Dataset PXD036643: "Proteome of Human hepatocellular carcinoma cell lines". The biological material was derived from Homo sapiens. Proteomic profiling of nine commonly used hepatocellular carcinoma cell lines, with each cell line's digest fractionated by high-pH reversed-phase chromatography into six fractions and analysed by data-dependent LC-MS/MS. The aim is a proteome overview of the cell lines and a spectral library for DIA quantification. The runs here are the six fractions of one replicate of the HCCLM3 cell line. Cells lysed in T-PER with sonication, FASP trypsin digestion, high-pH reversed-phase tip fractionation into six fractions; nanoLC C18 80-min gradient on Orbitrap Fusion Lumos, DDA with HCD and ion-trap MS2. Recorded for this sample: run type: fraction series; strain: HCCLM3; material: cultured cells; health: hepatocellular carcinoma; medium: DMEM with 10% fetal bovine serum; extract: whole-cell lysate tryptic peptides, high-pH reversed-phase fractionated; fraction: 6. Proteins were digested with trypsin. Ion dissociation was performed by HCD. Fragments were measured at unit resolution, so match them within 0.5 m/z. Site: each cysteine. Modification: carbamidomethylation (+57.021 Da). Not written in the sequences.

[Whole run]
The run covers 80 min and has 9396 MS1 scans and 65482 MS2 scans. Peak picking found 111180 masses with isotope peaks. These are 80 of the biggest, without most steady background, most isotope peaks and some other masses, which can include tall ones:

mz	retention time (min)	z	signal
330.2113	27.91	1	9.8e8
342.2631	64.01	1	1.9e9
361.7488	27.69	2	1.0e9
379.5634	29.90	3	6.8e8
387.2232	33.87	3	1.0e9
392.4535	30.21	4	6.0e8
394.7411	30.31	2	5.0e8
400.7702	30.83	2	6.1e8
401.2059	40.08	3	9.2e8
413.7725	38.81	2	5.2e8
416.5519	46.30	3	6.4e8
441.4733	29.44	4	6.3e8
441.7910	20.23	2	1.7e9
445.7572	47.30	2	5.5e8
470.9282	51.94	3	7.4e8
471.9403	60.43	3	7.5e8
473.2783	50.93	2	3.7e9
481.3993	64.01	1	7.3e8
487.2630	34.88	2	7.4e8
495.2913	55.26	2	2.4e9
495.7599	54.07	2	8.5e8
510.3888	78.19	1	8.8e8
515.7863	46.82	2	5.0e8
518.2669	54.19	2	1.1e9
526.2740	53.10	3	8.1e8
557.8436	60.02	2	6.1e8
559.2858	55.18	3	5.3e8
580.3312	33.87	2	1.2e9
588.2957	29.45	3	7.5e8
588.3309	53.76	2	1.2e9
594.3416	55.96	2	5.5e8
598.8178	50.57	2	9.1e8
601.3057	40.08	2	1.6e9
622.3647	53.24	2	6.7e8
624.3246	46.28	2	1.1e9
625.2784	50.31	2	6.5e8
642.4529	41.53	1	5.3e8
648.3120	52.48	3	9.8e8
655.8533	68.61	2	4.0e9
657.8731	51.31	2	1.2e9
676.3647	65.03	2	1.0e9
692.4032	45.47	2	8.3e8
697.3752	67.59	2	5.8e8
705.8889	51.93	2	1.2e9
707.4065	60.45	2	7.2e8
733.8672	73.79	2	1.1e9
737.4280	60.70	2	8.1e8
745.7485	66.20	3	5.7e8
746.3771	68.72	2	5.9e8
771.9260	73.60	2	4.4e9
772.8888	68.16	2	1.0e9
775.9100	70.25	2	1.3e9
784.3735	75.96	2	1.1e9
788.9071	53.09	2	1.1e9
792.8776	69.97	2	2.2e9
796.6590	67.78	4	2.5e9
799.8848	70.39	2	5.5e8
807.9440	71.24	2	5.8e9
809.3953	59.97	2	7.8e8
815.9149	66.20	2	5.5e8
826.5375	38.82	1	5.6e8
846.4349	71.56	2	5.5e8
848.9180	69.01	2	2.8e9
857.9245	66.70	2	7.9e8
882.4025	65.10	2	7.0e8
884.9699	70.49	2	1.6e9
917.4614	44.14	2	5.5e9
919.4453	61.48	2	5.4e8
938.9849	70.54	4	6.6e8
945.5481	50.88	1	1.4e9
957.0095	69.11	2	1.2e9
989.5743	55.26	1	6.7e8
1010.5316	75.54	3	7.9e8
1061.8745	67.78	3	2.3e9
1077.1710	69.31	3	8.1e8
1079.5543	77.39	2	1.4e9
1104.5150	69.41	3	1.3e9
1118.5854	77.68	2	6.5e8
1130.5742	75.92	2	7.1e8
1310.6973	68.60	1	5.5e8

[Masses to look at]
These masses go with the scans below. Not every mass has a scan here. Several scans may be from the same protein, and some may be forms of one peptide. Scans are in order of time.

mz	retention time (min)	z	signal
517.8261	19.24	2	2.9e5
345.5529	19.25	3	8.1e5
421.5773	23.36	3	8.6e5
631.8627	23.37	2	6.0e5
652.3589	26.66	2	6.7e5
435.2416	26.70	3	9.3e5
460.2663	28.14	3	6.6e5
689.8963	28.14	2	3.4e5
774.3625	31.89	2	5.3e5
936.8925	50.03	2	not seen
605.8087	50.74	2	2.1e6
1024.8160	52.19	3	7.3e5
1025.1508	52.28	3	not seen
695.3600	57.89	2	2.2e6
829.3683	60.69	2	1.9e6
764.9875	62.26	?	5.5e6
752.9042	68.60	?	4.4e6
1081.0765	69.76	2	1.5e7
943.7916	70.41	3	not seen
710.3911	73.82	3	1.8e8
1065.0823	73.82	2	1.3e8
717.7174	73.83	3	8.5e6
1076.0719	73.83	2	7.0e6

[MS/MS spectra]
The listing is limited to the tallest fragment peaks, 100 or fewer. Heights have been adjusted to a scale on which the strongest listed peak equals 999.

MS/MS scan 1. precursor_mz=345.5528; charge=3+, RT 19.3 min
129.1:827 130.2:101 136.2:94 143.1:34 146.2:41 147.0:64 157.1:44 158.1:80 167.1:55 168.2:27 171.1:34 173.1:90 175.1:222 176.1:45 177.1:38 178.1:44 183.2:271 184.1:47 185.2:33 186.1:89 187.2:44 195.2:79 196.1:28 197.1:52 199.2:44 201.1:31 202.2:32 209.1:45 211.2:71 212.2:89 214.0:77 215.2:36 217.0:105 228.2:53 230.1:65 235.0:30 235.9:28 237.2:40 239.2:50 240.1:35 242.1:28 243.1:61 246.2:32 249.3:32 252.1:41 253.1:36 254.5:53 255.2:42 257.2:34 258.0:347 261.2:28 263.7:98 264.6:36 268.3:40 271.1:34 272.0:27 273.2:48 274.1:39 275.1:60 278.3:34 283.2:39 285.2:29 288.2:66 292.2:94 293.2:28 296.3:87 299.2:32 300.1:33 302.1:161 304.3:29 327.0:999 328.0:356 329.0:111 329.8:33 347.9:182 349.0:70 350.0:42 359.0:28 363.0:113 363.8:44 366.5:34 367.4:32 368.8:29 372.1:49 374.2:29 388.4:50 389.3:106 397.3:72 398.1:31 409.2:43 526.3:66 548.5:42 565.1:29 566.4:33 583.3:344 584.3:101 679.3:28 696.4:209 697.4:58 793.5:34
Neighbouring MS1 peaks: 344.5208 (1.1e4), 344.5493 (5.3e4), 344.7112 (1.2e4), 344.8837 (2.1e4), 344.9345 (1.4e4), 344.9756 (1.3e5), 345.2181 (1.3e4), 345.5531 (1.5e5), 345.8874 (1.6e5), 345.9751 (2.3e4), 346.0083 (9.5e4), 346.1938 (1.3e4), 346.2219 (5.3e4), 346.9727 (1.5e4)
Candidate: IKPLGHTLR [0.99]
Source protein: Dolichol kinase (DOLK, Q9UPQ8)
What each peak is: 175.1 y1, 242.1 b2, 263.7 y4++, 288.2 y2, 292.2 y5++, 389.3 y3, 526.3 y4, 583.3 y5, 584.3 y5 13C, 696.4 y6, 697.4 y6 13C, 793.5 y7

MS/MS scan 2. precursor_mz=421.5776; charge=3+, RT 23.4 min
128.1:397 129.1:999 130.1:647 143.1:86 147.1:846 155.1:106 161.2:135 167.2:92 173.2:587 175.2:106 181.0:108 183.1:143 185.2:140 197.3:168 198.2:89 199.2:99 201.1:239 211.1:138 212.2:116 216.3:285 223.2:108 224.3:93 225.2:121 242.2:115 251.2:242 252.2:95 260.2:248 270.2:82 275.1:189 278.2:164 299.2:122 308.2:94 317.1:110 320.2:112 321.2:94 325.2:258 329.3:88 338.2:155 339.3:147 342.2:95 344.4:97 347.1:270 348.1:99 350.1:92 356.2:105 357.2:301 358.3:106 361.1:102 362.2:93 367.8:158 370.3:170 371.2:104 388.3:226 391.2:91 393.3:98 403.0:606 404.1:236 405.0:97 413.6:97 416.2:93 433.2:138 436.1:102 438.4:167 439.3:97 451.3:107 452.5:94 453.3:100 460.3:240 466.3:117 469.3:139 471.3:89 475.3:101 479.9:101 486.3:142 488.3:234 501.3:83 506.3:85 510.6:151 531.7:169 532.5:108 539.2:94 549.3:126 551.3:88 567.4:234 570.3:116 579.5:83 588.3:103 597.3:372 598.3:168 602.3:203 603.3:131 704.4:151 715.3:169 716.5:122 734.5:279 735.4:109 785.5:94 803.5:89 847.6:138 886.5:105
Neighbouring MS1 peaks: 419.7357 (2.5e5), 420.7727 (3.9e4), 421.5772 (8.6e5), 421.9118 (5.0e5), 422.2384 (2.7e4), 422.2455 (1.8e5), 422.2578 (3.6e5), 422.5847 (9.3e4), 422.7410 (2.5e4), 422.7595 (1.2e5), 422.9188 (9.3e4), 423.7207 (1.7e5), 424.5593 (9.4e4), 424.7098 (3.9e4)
Candidate: VTSQLHHLSIK [0.99]
Source protein: Liprin-beta-2 (PPFIBP2, Q8ND30)
What each peak is: 129.1 y1-H2O, 147.1 y1, 173.2 a2, 183.1 b2-H2O, 201.1 b2, 242.2 y2-H2O, 260.2 y2 or a3, 299.2 y5++, 347.1 y3, 367.8 y6++, 460.3 y4, 488.3 y8++, 597.3 y5, 598.3 y5 13C, 734.5 y6, 735.4 y6 13C, 803.5 b7, 847.6 y7

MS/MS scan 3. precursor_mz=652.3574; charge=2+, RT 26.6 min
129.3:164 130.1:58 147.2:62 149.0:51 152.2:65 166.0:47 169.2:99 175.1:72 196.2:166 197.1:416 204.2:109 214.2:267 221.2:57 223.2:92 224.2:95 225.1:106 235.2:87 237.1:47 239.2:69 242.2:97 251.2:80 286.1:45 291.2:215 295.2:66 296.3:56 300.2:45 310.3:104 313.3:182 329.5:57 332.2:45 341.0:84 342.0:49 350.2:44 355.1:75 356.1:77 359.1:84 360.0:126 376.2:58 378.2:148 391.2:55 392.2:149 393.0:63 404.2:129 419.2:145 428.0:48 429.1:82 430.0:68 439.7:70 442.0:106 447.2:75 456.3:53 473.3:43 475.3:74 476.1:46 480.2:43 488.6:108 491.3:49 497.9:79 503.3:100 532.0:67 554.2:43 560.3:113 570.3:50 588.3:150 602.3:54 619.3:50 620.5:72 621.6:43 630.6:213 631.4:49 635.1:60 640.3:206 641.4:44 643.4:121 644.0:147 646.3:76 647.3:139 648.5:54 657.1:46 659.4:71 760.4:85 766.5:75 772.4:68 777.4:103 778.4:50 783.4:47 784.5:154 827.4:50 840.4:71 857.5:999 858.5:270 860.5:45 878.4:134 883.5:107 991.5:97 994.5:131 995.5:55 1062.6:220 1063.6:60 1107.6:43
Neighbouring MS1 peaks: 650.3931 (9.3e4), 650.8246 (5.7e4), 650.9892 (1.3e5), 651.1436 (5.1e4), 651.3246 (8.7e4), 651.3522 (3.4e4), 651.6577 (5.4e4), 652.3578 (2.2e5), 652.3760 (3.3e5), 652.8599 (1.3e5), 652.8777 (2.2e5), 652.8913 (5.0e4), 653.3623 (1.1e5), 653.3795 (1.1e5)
Candidate: PVIHPLSSPSNR [0.90]; else QLAGGMVSLKSGR [0.05]
The evidence is split between these peptides.
What each peak is, taking the likeliest candidate: 169.2 a2, 175.1 y1, 197.1 b2, 310.3 b3, 376.2 y3, 419.2 a4, 447.2 b4, 473.3 y4, 560.3 y5, 643.4 precursor-H2O++, 647.3 y6, 648.5 y6 13C, 760.4 y7, 840.4 y8-NH3, 857.5 y8, 858.5 y8 13C, 994.5 y9, 995.5 y9 13C, 1107.6 y10

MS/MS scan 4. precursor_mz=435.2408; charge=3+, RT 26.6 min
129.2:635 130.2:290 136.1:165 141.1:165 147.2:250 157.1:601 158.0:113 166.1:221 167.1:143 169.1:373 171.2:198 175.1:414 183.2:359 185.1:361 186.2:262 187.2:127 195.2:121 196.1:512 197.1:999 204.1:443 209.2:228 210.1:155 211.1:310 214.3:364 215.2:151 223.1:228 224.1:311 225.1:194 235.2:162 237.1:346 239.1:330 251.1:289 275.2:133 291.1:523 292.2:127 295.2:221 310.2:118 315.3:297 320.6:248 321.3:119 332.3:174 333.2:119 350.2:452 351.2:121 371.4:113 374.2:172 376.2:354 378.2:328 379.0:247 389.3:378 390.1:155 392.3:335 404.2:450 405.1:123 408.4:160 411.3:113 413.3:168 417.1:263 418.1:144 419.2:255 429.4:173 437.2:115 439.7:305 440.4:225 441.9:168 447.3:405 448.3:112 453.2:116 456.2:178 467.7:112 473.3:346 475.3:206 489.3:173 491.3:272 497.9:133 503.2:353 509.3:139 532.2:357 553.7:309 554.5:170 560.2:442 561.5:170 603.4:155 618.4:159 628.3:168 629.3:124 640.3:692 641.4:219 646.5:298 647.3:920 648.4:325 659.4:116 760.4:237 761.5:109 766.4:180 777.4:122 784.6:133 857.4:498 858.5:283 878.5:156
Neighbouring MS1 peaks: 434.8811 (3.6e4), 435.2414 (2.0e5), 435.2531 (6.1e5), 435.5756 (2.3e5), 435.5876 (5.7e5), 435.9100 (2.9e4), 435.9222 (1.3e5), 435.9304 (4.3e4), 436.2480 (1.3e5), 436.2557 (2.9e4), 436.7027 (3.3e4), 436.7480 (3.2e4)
The same neutral mass as scan 3, in a different charge state and at about the same time. Shared peaks include scan 3's b4, y1, y3, y4, y5, y6, y7 and y8.
Candidate: PVIHPLSSPSNR [0.90]; else QLAGGMVSLKSGR [0.05]
The evidence is split between these peptides.
What each peak is, taking the likeliest candidate: 157.1 y1-H2O, 169.1 a2, 175.1 y1, 197.1 b2, 224.1 b4++, 310.2 b3, 376.2 y3, 447.3 b4, 448.3 b4 13C, 473.3 y4, 497.9 y9++, 560.2 y5, 647.3 y6, 648.4 y6 13C, 760.4 y7, 761.5 y7 13C, 857.4 y8, 858.5 y8 13C

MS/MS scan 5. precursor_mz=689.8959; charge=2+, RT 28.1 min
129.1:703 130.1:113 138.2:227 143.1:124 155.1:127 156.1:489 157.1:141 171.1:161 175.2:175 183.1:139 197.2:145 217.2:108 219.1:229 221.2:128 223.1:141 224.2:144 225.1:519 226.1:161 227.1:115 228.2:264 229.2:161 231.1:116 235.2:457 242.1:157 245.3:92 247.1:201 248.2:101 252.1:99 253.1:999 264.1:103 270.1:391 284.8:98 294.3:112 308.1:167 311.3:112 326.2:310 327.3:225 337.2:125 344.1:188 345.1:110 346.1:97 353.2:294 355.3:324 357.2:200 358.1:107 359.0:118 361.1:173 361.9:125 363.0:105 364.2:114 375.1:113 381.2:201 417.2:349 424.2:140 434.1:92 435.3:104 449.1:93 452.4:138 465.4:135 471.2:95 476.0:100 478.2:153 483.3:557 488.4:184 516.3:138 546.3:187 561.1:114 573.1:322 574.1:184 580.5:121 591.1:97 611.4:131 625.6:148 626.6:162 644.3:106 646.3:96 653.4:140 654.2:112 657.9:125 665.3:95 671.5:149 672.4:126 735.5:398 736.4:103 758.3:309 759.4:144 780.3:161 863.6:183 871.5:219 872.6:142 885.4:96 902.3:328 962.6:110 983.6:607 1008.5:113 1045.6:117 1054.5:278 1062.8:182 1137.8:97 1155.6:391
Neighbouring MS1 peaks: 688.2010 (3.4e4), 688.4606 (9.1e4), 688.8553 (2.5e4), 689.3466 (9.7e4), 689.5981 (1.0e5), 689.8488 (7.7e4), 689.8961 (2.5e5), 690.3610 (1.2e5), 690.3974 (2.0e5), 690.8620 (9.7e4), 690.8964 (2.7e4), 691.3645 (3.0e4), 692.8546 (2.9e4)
Candidate: GLVM(ox)VKPGSIKPH [0.99]
Source protein: Elongation factor Tu, mitochondrial (TUFM, P49411)
What each peak is: 143.1 a2, 156.1 y1, 171.1 b2, 235.2 y2-H2O, 252.1 b3-H2O, 253.1 y2, 270.1 b3, 364.2 y3-NH3, 381.2 y3, 417.2 b4, 516.3 b5, 644.3 b6, 735.5 y7, 736.4 y7 13C, 863.6 y8, 885.4 b9, 962.6 y9

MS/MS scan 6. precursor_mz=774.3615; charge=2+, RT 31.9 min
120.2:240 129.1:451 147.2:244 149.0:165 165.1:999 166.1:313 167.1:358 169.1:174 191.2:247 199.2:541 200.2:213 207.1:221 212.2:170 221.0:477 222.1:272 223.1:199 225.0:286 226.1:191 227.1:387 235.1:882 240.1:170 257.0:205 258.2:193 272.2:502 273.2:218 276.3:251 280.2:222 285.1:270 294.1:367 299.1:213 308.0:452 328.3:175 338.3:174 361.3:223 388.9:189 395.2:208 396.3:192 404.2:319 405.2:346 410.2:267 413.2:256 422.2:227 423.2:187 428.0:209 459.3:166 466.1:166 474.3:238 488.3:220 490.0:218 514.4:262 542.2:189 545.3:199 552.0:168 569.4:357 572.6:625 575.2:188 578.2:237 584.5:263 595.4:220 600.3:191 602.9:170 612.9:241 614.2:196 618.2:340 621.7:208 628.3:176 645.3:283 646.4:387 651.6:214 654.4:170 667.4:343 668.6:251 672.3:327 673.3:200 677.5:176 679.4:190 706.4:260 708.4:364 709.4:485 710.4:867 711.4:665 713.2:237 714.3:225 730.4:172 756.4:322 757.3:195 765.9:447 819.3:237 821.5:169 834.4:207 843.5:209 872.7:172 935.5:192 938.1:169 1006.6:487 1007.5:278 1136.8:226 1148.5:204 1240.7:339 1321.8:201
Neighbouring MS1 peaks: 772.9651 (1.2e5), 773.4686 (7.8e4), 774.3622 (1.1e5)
Candidate: FCPHATQHFQFK [0.99]
Source protein: Isoform 8 of Dystonin (DST, Q03001-13)
What each peak is: 129.1 y1-H2O, 147.2 y1, 276.3 y2-H2O, 280.2 a2, 294.1 y2, 308.0 b2, 404.2 y3-H2O, 405.2 b3, 422.2 y3, 542.2 b4, 569.4 y4, 572.6 y9++, 706.4 y5, 834.4 y6, 935.5 y7, 1006.6 y8, 1007.5 y8 13C, 1240.7 y10

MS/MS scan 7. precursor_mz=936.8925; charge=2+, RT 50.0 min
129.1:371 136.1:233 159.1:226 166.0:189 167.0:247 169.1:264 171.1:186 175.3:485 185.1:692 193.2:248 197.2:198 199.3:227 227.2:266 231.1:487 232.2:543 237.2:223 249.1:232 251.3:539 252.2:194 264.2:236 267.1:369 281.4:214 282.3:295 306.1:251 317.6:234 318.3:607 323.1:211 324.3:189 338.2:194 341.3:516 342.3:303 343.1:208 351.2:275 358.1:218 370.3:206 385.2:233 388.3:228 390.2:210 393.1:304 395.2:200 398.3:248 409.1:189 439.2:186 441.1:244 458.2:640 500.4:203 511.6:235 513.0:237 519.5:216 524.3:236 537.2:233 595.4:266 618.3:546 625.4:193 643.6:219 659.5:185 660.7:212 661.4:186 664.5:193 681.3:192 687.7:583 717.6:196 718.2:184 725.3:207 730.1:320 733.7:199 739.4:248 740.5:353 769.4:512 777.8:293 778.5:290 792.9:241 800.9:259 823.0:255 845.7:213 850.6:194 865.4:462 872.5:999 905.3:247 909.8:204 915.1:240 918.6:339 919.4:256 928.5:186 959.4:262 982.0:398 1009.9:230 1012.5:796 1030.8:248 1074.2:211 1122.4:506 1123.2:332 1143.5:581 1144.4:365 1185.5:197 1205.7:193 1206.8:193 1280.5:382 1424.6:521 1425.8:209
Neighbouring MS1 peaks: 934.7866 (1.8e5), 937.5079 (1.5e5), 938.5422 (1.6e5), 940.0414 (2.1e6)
Candidate: STFLGSHMFSCCPEGR [0.99]
Source protein: Eukaryotic translation initiation factor 2D (EIF2D, P41214)
What each peak is: 171.1 b2-H2O, 175.3 y1, 232.2 y2, 458.2 y4, 618.3 y5, 769.4 y13++, 778.5 y6, 865.4 y7, 1012.5 y8, 1143.5 y9, 1144.4 y9 13C, 1280.5 y10, 1424.6 y12, 1425.8 y12 13C

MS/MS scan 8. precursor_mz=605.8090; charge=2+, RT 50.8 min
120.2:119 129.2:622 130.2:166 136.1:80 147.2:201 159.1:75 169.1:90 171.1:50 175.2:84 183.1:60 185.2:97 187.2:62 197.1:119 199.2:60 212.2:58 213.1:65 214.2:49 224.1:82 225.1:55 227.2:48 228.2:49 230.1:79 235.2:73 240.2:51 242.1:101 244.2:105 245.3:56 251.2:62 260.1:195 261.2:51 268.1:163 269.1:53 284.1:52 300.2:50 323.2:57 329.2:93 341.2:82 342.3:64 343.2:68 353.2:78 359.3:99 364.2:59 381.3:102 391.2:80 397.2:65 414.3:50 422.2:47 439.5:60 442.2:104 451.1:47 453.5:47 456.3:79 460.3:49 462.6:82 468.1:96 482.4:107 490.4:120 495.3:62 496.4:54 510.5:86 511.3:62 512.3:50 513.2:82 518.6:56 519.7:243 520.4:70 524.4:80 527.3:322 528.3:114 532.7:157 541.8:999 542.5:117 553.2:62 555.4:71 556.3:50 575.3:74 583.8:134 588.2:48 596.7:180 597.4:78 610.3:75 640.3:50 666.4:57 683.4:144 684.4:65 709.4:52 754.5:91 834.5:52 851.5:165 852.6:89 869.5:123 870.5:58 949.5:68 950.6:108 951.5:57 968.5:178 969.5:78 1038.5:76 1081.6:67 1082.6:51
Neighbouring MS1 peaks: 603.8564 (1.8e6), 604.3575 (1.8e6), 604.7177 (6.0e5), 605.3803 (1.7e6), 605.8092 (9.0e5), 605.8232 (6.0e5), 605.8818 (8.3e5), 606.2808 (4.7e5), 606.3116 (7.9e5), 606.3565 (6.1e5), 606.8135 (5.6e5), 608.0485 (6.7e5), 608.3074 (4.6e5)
Candidate: KVLDMENSFK [0.90]; else KLVDMENSFK [0.10]
The peaks leave doubt about the order of one residue pair.
Source protein: Microtubule-actin cross-linking factor 1, isoforms 1/2/3/4/5 (MACF1, Q9UPN3)
What each peak is, taking the likeliest candidate: 120.2 Imm-F, 129.2 y1-H2O, 147.2 y1, 228.2 b2, 323.2 b3-H2O, 341.2 b3, 364.2 y3-NH3, 381.3 y3, 456.3 b4, 495.3 y4, 541.8 y9++, 596.7 precursor-H2O++

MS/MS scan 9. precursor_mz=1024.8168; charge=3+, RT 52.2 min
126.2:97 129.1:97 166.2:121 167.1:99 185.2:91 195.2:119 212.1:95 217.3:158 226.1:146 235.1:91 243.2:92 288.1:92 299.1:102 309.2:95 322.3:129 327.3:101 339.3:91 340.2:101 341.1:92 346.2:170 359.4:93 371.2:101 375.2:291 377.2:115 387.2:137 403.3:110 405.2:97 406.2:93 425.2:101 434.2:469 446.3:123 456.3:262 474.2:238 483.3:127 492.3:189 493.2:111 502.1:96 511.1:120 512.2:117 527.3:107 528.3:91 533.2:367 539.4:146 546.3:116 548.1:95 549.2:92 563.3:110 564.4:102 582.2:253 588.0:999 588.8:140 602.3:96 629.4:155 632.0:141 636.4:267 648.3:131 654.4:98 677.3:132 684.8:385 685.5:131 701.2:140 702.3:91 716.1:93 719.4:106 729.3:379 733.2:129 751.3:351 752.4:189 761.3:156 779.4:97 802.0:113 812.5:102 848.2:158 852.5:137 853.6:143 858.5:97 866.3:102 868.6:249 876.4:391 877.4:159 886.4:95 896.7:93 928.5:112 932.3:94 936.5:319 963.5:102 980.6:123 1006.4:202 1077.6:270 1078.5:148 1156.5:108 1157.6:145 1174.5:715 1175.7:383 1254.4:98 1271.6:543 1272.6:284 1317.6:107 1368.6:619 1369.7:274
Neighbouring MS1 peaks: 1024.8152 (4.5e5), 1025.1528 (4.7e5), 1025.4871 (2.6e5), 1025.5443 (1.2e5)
Candidate: SDHGNAFFPNSPSPFTPPPPQTPSPHGTR isolated at M+1 [0.98]
Source protein: Son of sevenless homolog 1 (SOS1, Q07889)
What each peak is: 340.2 b3, 511.1 b5, 539.4 y10++, 582.2 b6, 588.0 b11++ or y11++, 636.4 b12++ or y12++, 654.4 y6, 684.8 y13++, 719.4 b14-H2O++, 729.3 b7, 751.3 y7, 752.4 y7 13C, 802.0 b15++, 852.5 y8, 876.4 b8, 877.4 b8 13C, 980.6 y9, 1077.6 y10, 1078.5 y10 13C, 1156.5 y11-H2O or b11-H2O, 1157.6 y11-NH3, 1174.5 y11, 1175.7 y11 13C, 1271.6 y12, 1272.6 y12 13C, 1368.6 y13, 1369.7 y13 13C

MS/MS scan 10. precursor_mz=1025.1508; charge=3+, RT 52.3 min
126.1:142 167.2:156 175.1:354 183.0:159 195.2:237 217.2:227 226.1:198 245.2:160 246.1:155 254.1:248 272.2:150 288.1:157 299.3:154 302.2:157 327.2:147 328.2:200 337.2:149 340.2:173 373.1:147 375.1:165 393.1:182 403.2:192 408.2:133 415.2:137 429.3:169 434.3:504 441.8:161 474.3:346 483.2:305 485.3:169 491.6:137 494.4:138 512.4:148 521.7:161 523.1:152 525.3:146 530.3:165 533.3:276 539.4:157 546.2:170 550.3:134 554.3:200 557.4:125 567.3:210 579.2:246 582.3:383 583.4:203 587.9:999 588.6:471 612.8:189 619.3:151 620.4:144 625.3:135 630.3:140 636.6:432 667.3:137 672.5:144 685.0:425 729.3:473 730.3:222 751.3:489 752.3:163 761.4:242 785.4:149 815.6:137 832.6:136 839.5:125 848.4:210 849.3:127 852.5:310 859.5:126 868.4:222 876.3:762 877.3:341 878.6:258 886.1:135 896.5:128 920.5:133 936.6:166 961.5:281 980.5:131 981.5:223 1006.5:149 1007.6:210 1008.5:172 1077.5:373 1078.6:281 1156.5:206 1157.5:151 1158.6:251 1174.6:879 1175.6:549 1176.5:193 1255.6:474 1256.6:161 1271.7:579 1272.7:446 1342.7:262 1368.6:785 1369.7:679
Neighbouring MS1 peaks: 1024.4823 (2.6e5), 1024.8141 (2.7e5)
Candidate: SDHGNAFFPNSPSPFTPPPPQTPSPHGTR isolated at M+2 [0.95]
Source protein: Son of sevenless homolog 1 (SOS1, Q07889)
What each peak is: 167.2 y3++, 175.1 y1, 340.2 b3, 483.2 a5, 539.4 y10++, 550.3 y5-NH3, 567.3 y5, 582.3 b6, 587.9 b11++ or y11++, 636.6 b12++ or y12++, 685.0 y13++, 729.3 b7, 730.3 b7 13C, 751.3 y7, 752.3 y7 13C, 852.5 y8, 876.3 b8, 877.3 b8 13C, 980.5 y9, 1077.5 y10, 1078.6 y10 13C, 1156.5 b11-H2O, 1157.5 b11-H2O 13C, 1174.6 y11, 1175.6 y11 13C, 1271.7 y12, 1272.7 y12 13C, 1368.6 y13, 1369.7 y13 13C

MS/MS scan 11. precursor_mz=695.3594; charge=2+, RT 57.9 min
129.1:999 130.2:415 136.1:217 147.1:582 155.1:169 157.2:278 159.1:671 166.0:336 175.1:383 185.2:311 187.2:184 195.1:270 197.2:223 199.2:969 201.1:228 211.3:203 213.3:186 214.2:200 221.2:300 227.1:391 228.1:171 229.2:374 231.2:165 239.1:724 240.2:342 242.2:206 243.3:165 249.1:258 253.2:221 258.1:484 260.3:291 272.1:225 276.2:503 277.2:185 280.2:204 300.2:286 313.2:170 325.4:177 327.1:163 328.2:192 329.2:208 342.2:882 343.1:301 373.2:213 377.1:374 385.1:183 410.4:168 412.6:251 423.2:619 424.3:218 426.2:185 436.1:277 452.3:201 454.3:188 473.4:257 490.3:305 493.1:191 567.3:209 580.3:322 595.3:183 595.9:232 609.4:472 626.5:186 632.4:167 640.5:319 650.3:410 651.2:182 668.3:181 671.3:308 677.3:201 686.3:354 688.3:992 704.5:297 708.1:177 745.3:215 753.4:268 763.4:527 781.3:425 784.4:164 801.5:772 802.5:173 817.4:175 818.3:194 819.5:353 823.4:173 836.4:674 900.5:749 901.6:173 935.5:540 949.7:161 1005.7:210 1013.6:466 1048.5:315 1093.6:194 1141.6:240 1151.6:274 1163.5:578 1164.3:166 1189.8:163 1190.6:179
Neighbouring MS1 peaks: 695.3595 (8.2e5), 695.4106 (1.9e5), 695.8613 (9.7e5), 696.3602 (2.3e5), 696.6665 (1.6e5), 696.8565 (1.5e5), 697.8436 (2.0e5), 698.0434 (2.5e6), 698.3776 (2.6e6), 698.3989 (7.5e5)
Candidate: HTTNLTLWFEK [0.99]
Source protein: Son of sevenless homolog 1 (SOS1, Q07889) (or a close relative)
What each peak is: 129.1 y1-H2O, 147.1 y1, 159.1 Imm-W, 221.2 b2-H2O, 239.1 b2, 276.2 y2, 423.2 y3, 424.3 y3 13C, 426.2 a4, 436.1 b4-H2O, 454.3 b4, 567.3 b5, 609.4 y4, 650.3 b6-H2O, 651.2 b6-H2O 13C, 668.3 b6, 686.3 precursor-H2O++, 763.4 b7-H2O, 781.3 b7, 823.4 y6, 1151.6 y9

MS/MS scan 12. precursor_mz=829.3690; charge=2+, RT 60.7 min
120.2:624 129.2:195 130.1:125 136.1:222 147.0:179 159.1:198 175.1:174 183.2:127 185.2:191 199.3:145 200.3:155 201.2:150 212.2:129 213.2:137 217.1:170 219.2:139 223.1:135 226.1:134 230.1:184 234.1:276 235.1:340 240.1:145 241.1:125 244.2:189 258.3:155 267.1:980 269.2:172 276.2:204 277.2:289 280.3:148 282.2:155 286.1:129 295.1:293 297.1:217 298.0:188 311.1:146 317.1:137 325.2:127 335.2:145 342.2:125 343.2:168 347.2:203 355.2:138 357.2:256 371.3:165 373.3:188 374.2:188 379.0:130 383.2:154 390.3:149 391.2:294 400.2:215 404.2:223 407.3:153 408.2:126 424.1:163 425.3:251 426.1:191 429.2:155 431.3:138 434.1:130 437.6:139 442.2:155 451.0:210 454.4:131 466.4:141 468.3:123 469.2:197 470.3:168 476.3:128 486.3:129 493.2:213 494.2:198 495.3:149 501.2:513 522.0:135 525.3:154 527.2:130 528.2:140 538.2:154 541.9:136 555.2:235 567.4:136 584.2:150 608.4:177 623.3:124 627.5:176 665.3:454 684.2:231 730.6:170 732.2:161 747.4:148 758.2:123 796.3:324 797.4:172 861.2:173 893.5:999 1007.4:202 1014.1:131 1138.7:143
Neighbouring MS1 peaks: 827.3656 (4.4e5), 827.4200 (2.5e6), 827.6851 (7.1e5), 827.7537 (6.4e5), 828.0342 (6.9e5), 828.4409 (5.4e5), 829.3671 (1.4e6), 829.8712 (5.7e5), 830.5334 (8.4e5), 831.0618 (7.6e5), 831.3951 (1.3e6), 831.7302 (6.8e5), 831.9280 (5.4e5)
Candidate: FFENLNPMGNSMEK [0.99]
Source protein: Son of sevenless homolog 1 (SOS1, Q07889)
What each peak is: 147.0 y1, 267.1 a2, 276.2 y2, 295.1 b2, 407.3 y3, 424.1 b3, 494.2 y4, 538.2 b4, 608.4 y5, 665.3 y6, 796.3 y7, 797.4 y7 13C, 893.5 y8, 1007.4 y9

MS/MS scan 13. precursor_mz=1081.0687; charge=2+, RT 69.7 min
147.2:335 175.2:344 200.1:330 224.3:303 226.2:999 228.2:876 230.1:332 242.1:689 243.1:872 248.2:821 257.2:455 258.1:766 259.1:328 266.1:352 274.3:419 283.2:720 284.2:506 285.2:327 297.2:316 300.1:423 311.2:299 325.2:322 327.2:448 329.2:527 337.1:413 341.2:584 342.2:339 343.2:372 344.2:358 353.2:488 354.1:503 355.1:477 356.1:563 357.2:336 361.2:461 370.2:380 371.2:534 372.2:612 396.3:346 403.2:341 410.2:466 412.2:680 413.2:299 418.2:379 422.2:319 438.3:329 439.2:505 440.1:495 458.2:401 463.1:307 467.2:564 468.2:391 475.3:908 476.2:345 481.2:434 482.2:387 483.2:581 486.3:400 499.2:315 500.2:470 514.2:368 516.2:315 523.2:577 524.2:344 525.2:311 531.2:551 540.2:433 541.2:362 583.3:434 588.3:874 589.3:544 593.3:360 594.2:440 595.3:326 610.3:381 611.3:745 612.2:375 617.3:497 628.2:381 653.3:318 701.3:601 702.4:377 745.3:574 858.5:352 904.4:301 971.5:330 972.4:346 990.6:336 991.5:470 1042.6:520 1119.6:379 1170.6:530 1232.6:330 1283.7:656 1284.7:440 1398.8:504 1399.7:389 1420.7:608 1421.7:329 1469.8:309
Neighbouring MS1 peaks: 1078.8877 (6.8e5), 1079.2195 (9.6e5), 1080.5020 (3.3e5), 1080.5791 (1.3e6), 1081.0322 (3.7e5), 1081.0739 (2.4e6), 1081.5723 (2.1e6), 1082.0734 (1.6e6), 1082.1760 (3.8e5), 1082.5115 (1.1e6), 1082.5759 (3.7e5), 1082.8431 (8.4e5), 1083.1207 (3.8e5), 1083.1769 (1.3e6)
Candidate: SGLNQGAISTLQSSDILN(deam)LTK [0.80]; else SGLNQGAISTLQ(deam)SSDILNLTK [0.15]
Positional isomers that this scan does not fully resolve.
Source protein: E3 ubiquitin-protein ligase HECTD1 (HECTD1, Q9ULT8)
What each peak is, taking the likeliest candidate: 147.2 y1, 230.1 a3, 248.2 y2, 258.1 b3, 361.2 y3, 372.2 b4, 483.2 b5-NH3, 500.2 b5, 540.2 b6-NH3, 611.3 b7-NH3, 612.2 b7-NH3 13C, 628.2 b7, 904.4 y8, 991.5 y9, 1042.6 b11, 1119.6 y10, 1170.6 b12, 1232.6 y11, 1420.7 y13, 1421.7 y13 13C

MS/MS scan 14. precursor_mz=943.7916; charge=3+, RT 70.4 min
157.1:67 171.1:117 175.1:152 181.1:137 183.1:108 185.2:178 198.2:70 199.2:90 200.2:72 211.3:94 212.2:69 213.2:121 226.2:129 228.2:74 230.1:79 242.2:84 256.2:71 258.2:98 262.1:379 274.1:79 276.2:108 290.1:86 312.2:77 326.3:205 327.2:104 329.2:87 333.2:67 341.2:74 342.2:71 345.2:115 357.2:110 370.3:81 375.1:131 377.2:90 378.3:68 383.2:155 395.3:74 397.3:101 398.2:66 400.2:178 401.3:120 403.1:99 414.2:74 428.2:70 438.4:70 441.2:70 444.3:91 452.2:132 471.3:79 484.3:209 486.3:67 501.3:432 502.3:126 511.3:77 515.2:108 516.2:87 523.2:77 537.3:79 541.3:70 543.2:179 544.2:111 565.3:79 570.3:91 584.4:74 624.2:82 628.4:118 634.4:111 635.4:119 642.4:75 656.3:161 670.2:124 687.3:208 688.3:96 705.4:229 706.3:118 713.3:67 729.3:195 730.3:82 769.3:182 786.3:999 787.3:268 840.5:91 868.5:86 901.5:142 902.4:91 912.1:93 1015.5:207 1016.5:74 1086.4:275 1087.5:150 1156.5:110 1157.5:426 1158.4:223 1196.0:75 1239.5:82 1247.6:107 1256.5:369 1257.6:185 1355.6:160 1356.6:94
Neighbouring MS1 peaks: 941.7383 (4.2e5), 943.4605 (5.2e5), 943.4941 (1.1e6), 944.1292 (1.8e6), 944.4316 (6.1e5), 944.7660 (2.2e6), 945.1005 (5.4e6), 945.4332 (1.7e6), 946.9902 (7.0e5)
Candidate: NM(ox)ITGTAPLDGCILVVAANDGPMPQTR isolated at M+1 [0.90]
Source protein: Elongation factor Tu, mitochondrial (TUFM, P49411)
What each peak is: 157.1 y1-H2O, 175.1 y1, 258.2 y2-H2O, 262.1 b2, 276.2 y2, 375.1 b3, 501.3 y4, 502.3 y4 13C, 515.2 b5-H2O, 634.4 b6, 687.3 b7-H2O, 688.3 b7-H2O 13C, 705.4 b7, 706.3 b7 13C, 729.3 y6, 730.3 y6 13C, 769.3 y7-NH3, 786.3 y7, 787.3 y7 13C, 901.5 y8, 902.4 y8 13C, 1015.5 y9, 1016.5 y9 13C, 1086.4 y10, 1157.5 y11, 1158.4 y11 13C, 1239.5 y12-NH3, 1247.6 b12, 1256.5 y12, 1257.6 y12 13C, 1355.6 y13, 1356.6 y13 13C

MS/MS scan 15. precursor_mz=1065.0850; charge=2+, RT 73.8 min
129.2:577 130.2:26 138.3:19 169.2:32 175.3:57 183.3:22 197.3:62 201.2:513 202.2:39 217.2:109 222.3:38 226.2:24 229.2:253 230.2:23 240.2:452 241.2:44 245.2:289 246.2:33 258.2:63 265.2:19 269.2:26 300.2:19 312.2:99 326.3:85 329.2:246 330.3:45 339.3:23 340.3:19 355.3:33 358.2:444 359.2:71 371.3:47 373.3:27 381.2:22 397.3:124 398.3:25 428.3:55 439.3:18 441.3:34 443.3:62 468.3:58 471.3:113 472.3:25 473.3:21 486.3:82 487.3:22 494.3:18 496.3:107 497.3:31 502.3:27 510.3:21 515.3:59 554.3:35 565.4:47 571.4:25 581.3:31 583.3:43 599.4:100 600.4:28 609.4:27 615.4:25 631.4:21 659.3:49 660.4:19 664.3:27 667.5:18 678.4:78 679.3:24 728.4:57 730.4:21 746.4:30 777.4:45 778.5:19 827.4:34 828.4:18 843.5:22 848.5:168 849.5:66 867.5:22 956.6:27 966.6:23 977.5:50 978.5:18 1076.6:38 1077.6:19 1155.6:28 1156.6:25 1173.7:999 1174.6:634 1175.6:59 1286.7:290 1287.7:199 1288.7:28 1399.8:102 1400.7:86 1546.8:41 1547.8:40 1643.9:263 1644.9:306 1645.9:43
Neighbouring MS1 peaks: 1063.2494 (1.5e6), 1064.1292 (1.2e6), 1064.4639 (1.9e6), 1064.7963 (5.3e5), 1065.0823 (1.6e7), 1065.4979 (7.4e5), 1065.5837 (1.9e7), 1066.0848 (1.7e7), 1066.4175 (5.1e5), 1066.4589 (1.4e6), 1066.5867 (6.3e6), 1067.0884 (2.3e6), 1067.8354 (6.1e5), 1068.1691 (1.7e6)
Candidate: DLEKPFLLPVEAVYSVPGR [0.99]
Source protein: Elongation factor Tu, mitochondrial (TUFM, P49411)
What each peak is: 175.3 y1, 201.2 a2, 229.2 b2, 312.2 y3-NH3, 329.2 y3, 358.2 b3, 359.2 b3 13C, 428.3 y4, 468.3 b4-H2O, 486.3 b4, 487.3 b4 13C, 515.3 y5, 565.4 b5-H2O, 583.3 b5, 678.4 y6, 679.3 y6 13C, 730.4 b6, 777.4 y7, 778.5 y7 13C, 843.5 b7, 848.5 y8, 849.5 y8 13C, 956.6 b8, 977.5 y9, 978.5 y9 13C, 1076.6 y10, 1077.6 y10 13C, 1155.6 y11-H2O, 1173.7 y11, 1174.6 y11 13C, 1286.7 y12, 1287.7 y12 13C, 1399.8 y13, 1400.7 y13 13C, 1643.9 y15, 1644.9 y15 13C

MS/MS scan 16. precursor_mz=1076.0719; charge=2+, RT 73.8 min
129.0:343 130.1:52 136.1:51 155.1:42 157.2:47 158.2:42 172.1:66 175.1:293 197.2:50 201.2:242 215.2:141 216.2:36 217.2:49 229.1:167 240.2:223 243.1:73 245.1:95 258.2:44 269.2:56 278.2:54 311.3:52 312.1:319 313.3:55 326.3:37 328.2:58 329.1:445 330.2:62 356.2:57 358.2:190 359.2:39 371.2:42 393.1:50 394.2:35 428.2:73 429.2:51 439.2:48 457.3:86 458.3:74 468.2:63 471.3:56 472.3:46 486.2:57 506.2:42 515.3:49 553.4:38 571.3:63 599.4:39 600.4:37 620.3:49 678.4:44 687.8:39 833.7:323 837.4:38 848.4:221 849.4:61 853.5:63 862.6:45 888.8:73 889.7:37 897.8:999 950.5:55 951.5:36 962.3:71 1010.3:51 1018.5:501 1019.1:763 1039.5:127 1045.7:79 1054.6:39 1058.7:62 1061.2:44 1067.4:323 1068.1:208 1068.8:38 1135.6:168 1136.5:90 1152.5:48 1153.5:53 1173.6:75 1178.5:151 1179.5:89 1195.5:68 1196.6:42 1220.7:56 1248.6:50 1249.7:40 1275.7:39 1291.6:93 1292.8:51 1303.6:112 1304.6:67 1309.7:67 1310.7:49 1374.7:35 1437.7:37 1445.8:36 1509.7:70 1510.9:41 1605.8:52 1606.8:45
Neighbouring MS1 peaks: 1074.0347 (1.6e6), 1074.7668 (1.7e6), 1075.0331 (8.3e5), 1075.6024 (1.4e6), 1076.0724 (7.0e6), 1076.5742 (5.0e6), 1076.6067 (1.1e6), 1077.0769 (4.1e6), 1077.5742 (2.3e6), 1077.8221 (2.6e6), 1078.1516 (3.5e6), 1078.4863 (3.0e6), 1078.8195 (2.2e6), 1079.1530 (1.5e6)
Compared with scan 15, the neutral mass is about 21.97 Da heavier. The peaks in common include scan 15's b3, b4, y1, y3, y4, y5, y6 and y8. Moved by the same mass: scan 15's y11 to 1195.5.
Candidate: DLEKPFLLPVEAVYSVPGR and a sodium ion in place of a proton (+21.982 Da), position not fixed by the fragments [0.90]
Source protein: Elongation factor Tu, mitochondrial (TUFM, P49411)
What each peak is: 136.1 Imm-Y, 157.2 y1-H2O, 175.1 y1, 201.2 a2, 215.2 y2-NH3, 229.1 b2, 312.1 y3-NH3, 329.1 y3, 358.2 b3, 359.2 b3 13C, 428.2 y4, 468.2 b4-H2O, 486.2 b4, 515.3 y5, 678.4 y6, 833.7 y15++, 848.4 y8, 849.4 y8 13C, 897.8 y16++, 1018.5 y18++, 1067.4 precursor-H2O++, 1135.6 b10-NH3, 1136.5 b10-NH3 13C, 1178.5 y11-NH3, 1179.5 y11-NH3 13C, 1195.5 y11, 1196.6 y11 13C, 1275.7 a11, 1291.6 y12-NH3, 1292.8 y12-NH3 13C, 1303.6 b11, 1304.6 b11 13C, 1374.7 b12, 1445.8 a13

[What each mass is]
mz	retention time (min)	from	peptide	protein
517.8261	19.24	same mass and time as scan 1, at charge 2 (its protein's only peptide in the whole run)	IKPLGHTLR	DOLK (rests on one peptide)
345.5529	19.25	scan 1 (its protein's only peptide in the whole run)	IKPLGHTLR	DOLK (rests on one peptide)
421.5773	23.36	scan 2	VTSQLHHLSIK	PPFIBP2
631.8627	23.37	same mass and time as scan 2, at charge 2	VTSQLHHLSIK	PPFIBP2
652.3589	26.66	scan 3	PVIHPLSSPSNR	-
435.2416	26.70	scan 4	PVIHPLSSPSNR	-
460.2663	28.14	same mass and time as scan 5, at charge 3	GLVM(ox)VKPGSIKPH	TUFM
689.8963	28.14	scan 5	GLVM(ox)VKPGSIKPH	TUFM
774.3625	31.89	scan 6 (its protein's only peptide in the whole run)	FCPHATQHFQFK	DST (rests on one peptide)
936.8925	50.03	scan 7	STFLGSHMFSCCPEGR	EIF2D
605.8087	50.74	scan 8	KVLDMENSFK	MACF1
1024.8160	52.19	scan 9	SDHGNAFFPNSPSPFTPPPPQTPSPHGTR isolated at M+1	SOS1
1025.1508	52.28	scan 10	SDHGNAFFPNSPSPFTPPPPQTPSPHGTR isolated at M+2	SOS1
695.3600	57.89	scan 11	HTTNLTLWFEK	SOS1 (or a close relative)
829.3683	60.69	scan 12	FFENLNPMGNSMEK	SOS1
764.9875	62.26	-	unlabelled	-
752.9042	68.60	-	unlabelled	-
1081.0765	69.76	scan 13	SGLNQGAISTLQSSDILN(deam)LTK (site uncertain)	HECTD1
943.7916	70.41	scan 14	NM(ox)ITGTAPLDGCILVVAANDGPMPQTR isolated at M+1	TUFM
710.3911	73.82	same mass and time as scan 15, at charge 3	DLEKPFLLPVEAVYSVPGR	TUFM
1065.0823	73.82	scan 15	DLEKPFLLPVEAVYSVPGR	TUFM
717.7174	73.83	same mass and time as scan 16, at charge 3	DLEKPFLLPVEAVYSVPGR + a sodium ion in place of a proton (+21.982 Da) (site open)	TUFM
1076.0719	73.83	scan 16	DLEKPFLLPVEAVYSVPGR plus a sodium ion in place of a proton (+21.982 Da), site not determined	TUFM

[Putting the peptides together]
- Scans 5, 14, 15 and 16: 3 peptides of Elongation factor Tu, mitochondrial (TUFM, P49411). These scans cover residues 139-165, 256-274 and 340-352 of its 455 residues.
- Scans 9, 10, 11 and 12: 3 peptides of Son of sevenless homolog 1 (SOS1, Q07889). These scans cover residues 827-837, 990-1003 and 1242-1270 of its 1333 residues. 1 of the peptides could also come from a close relative.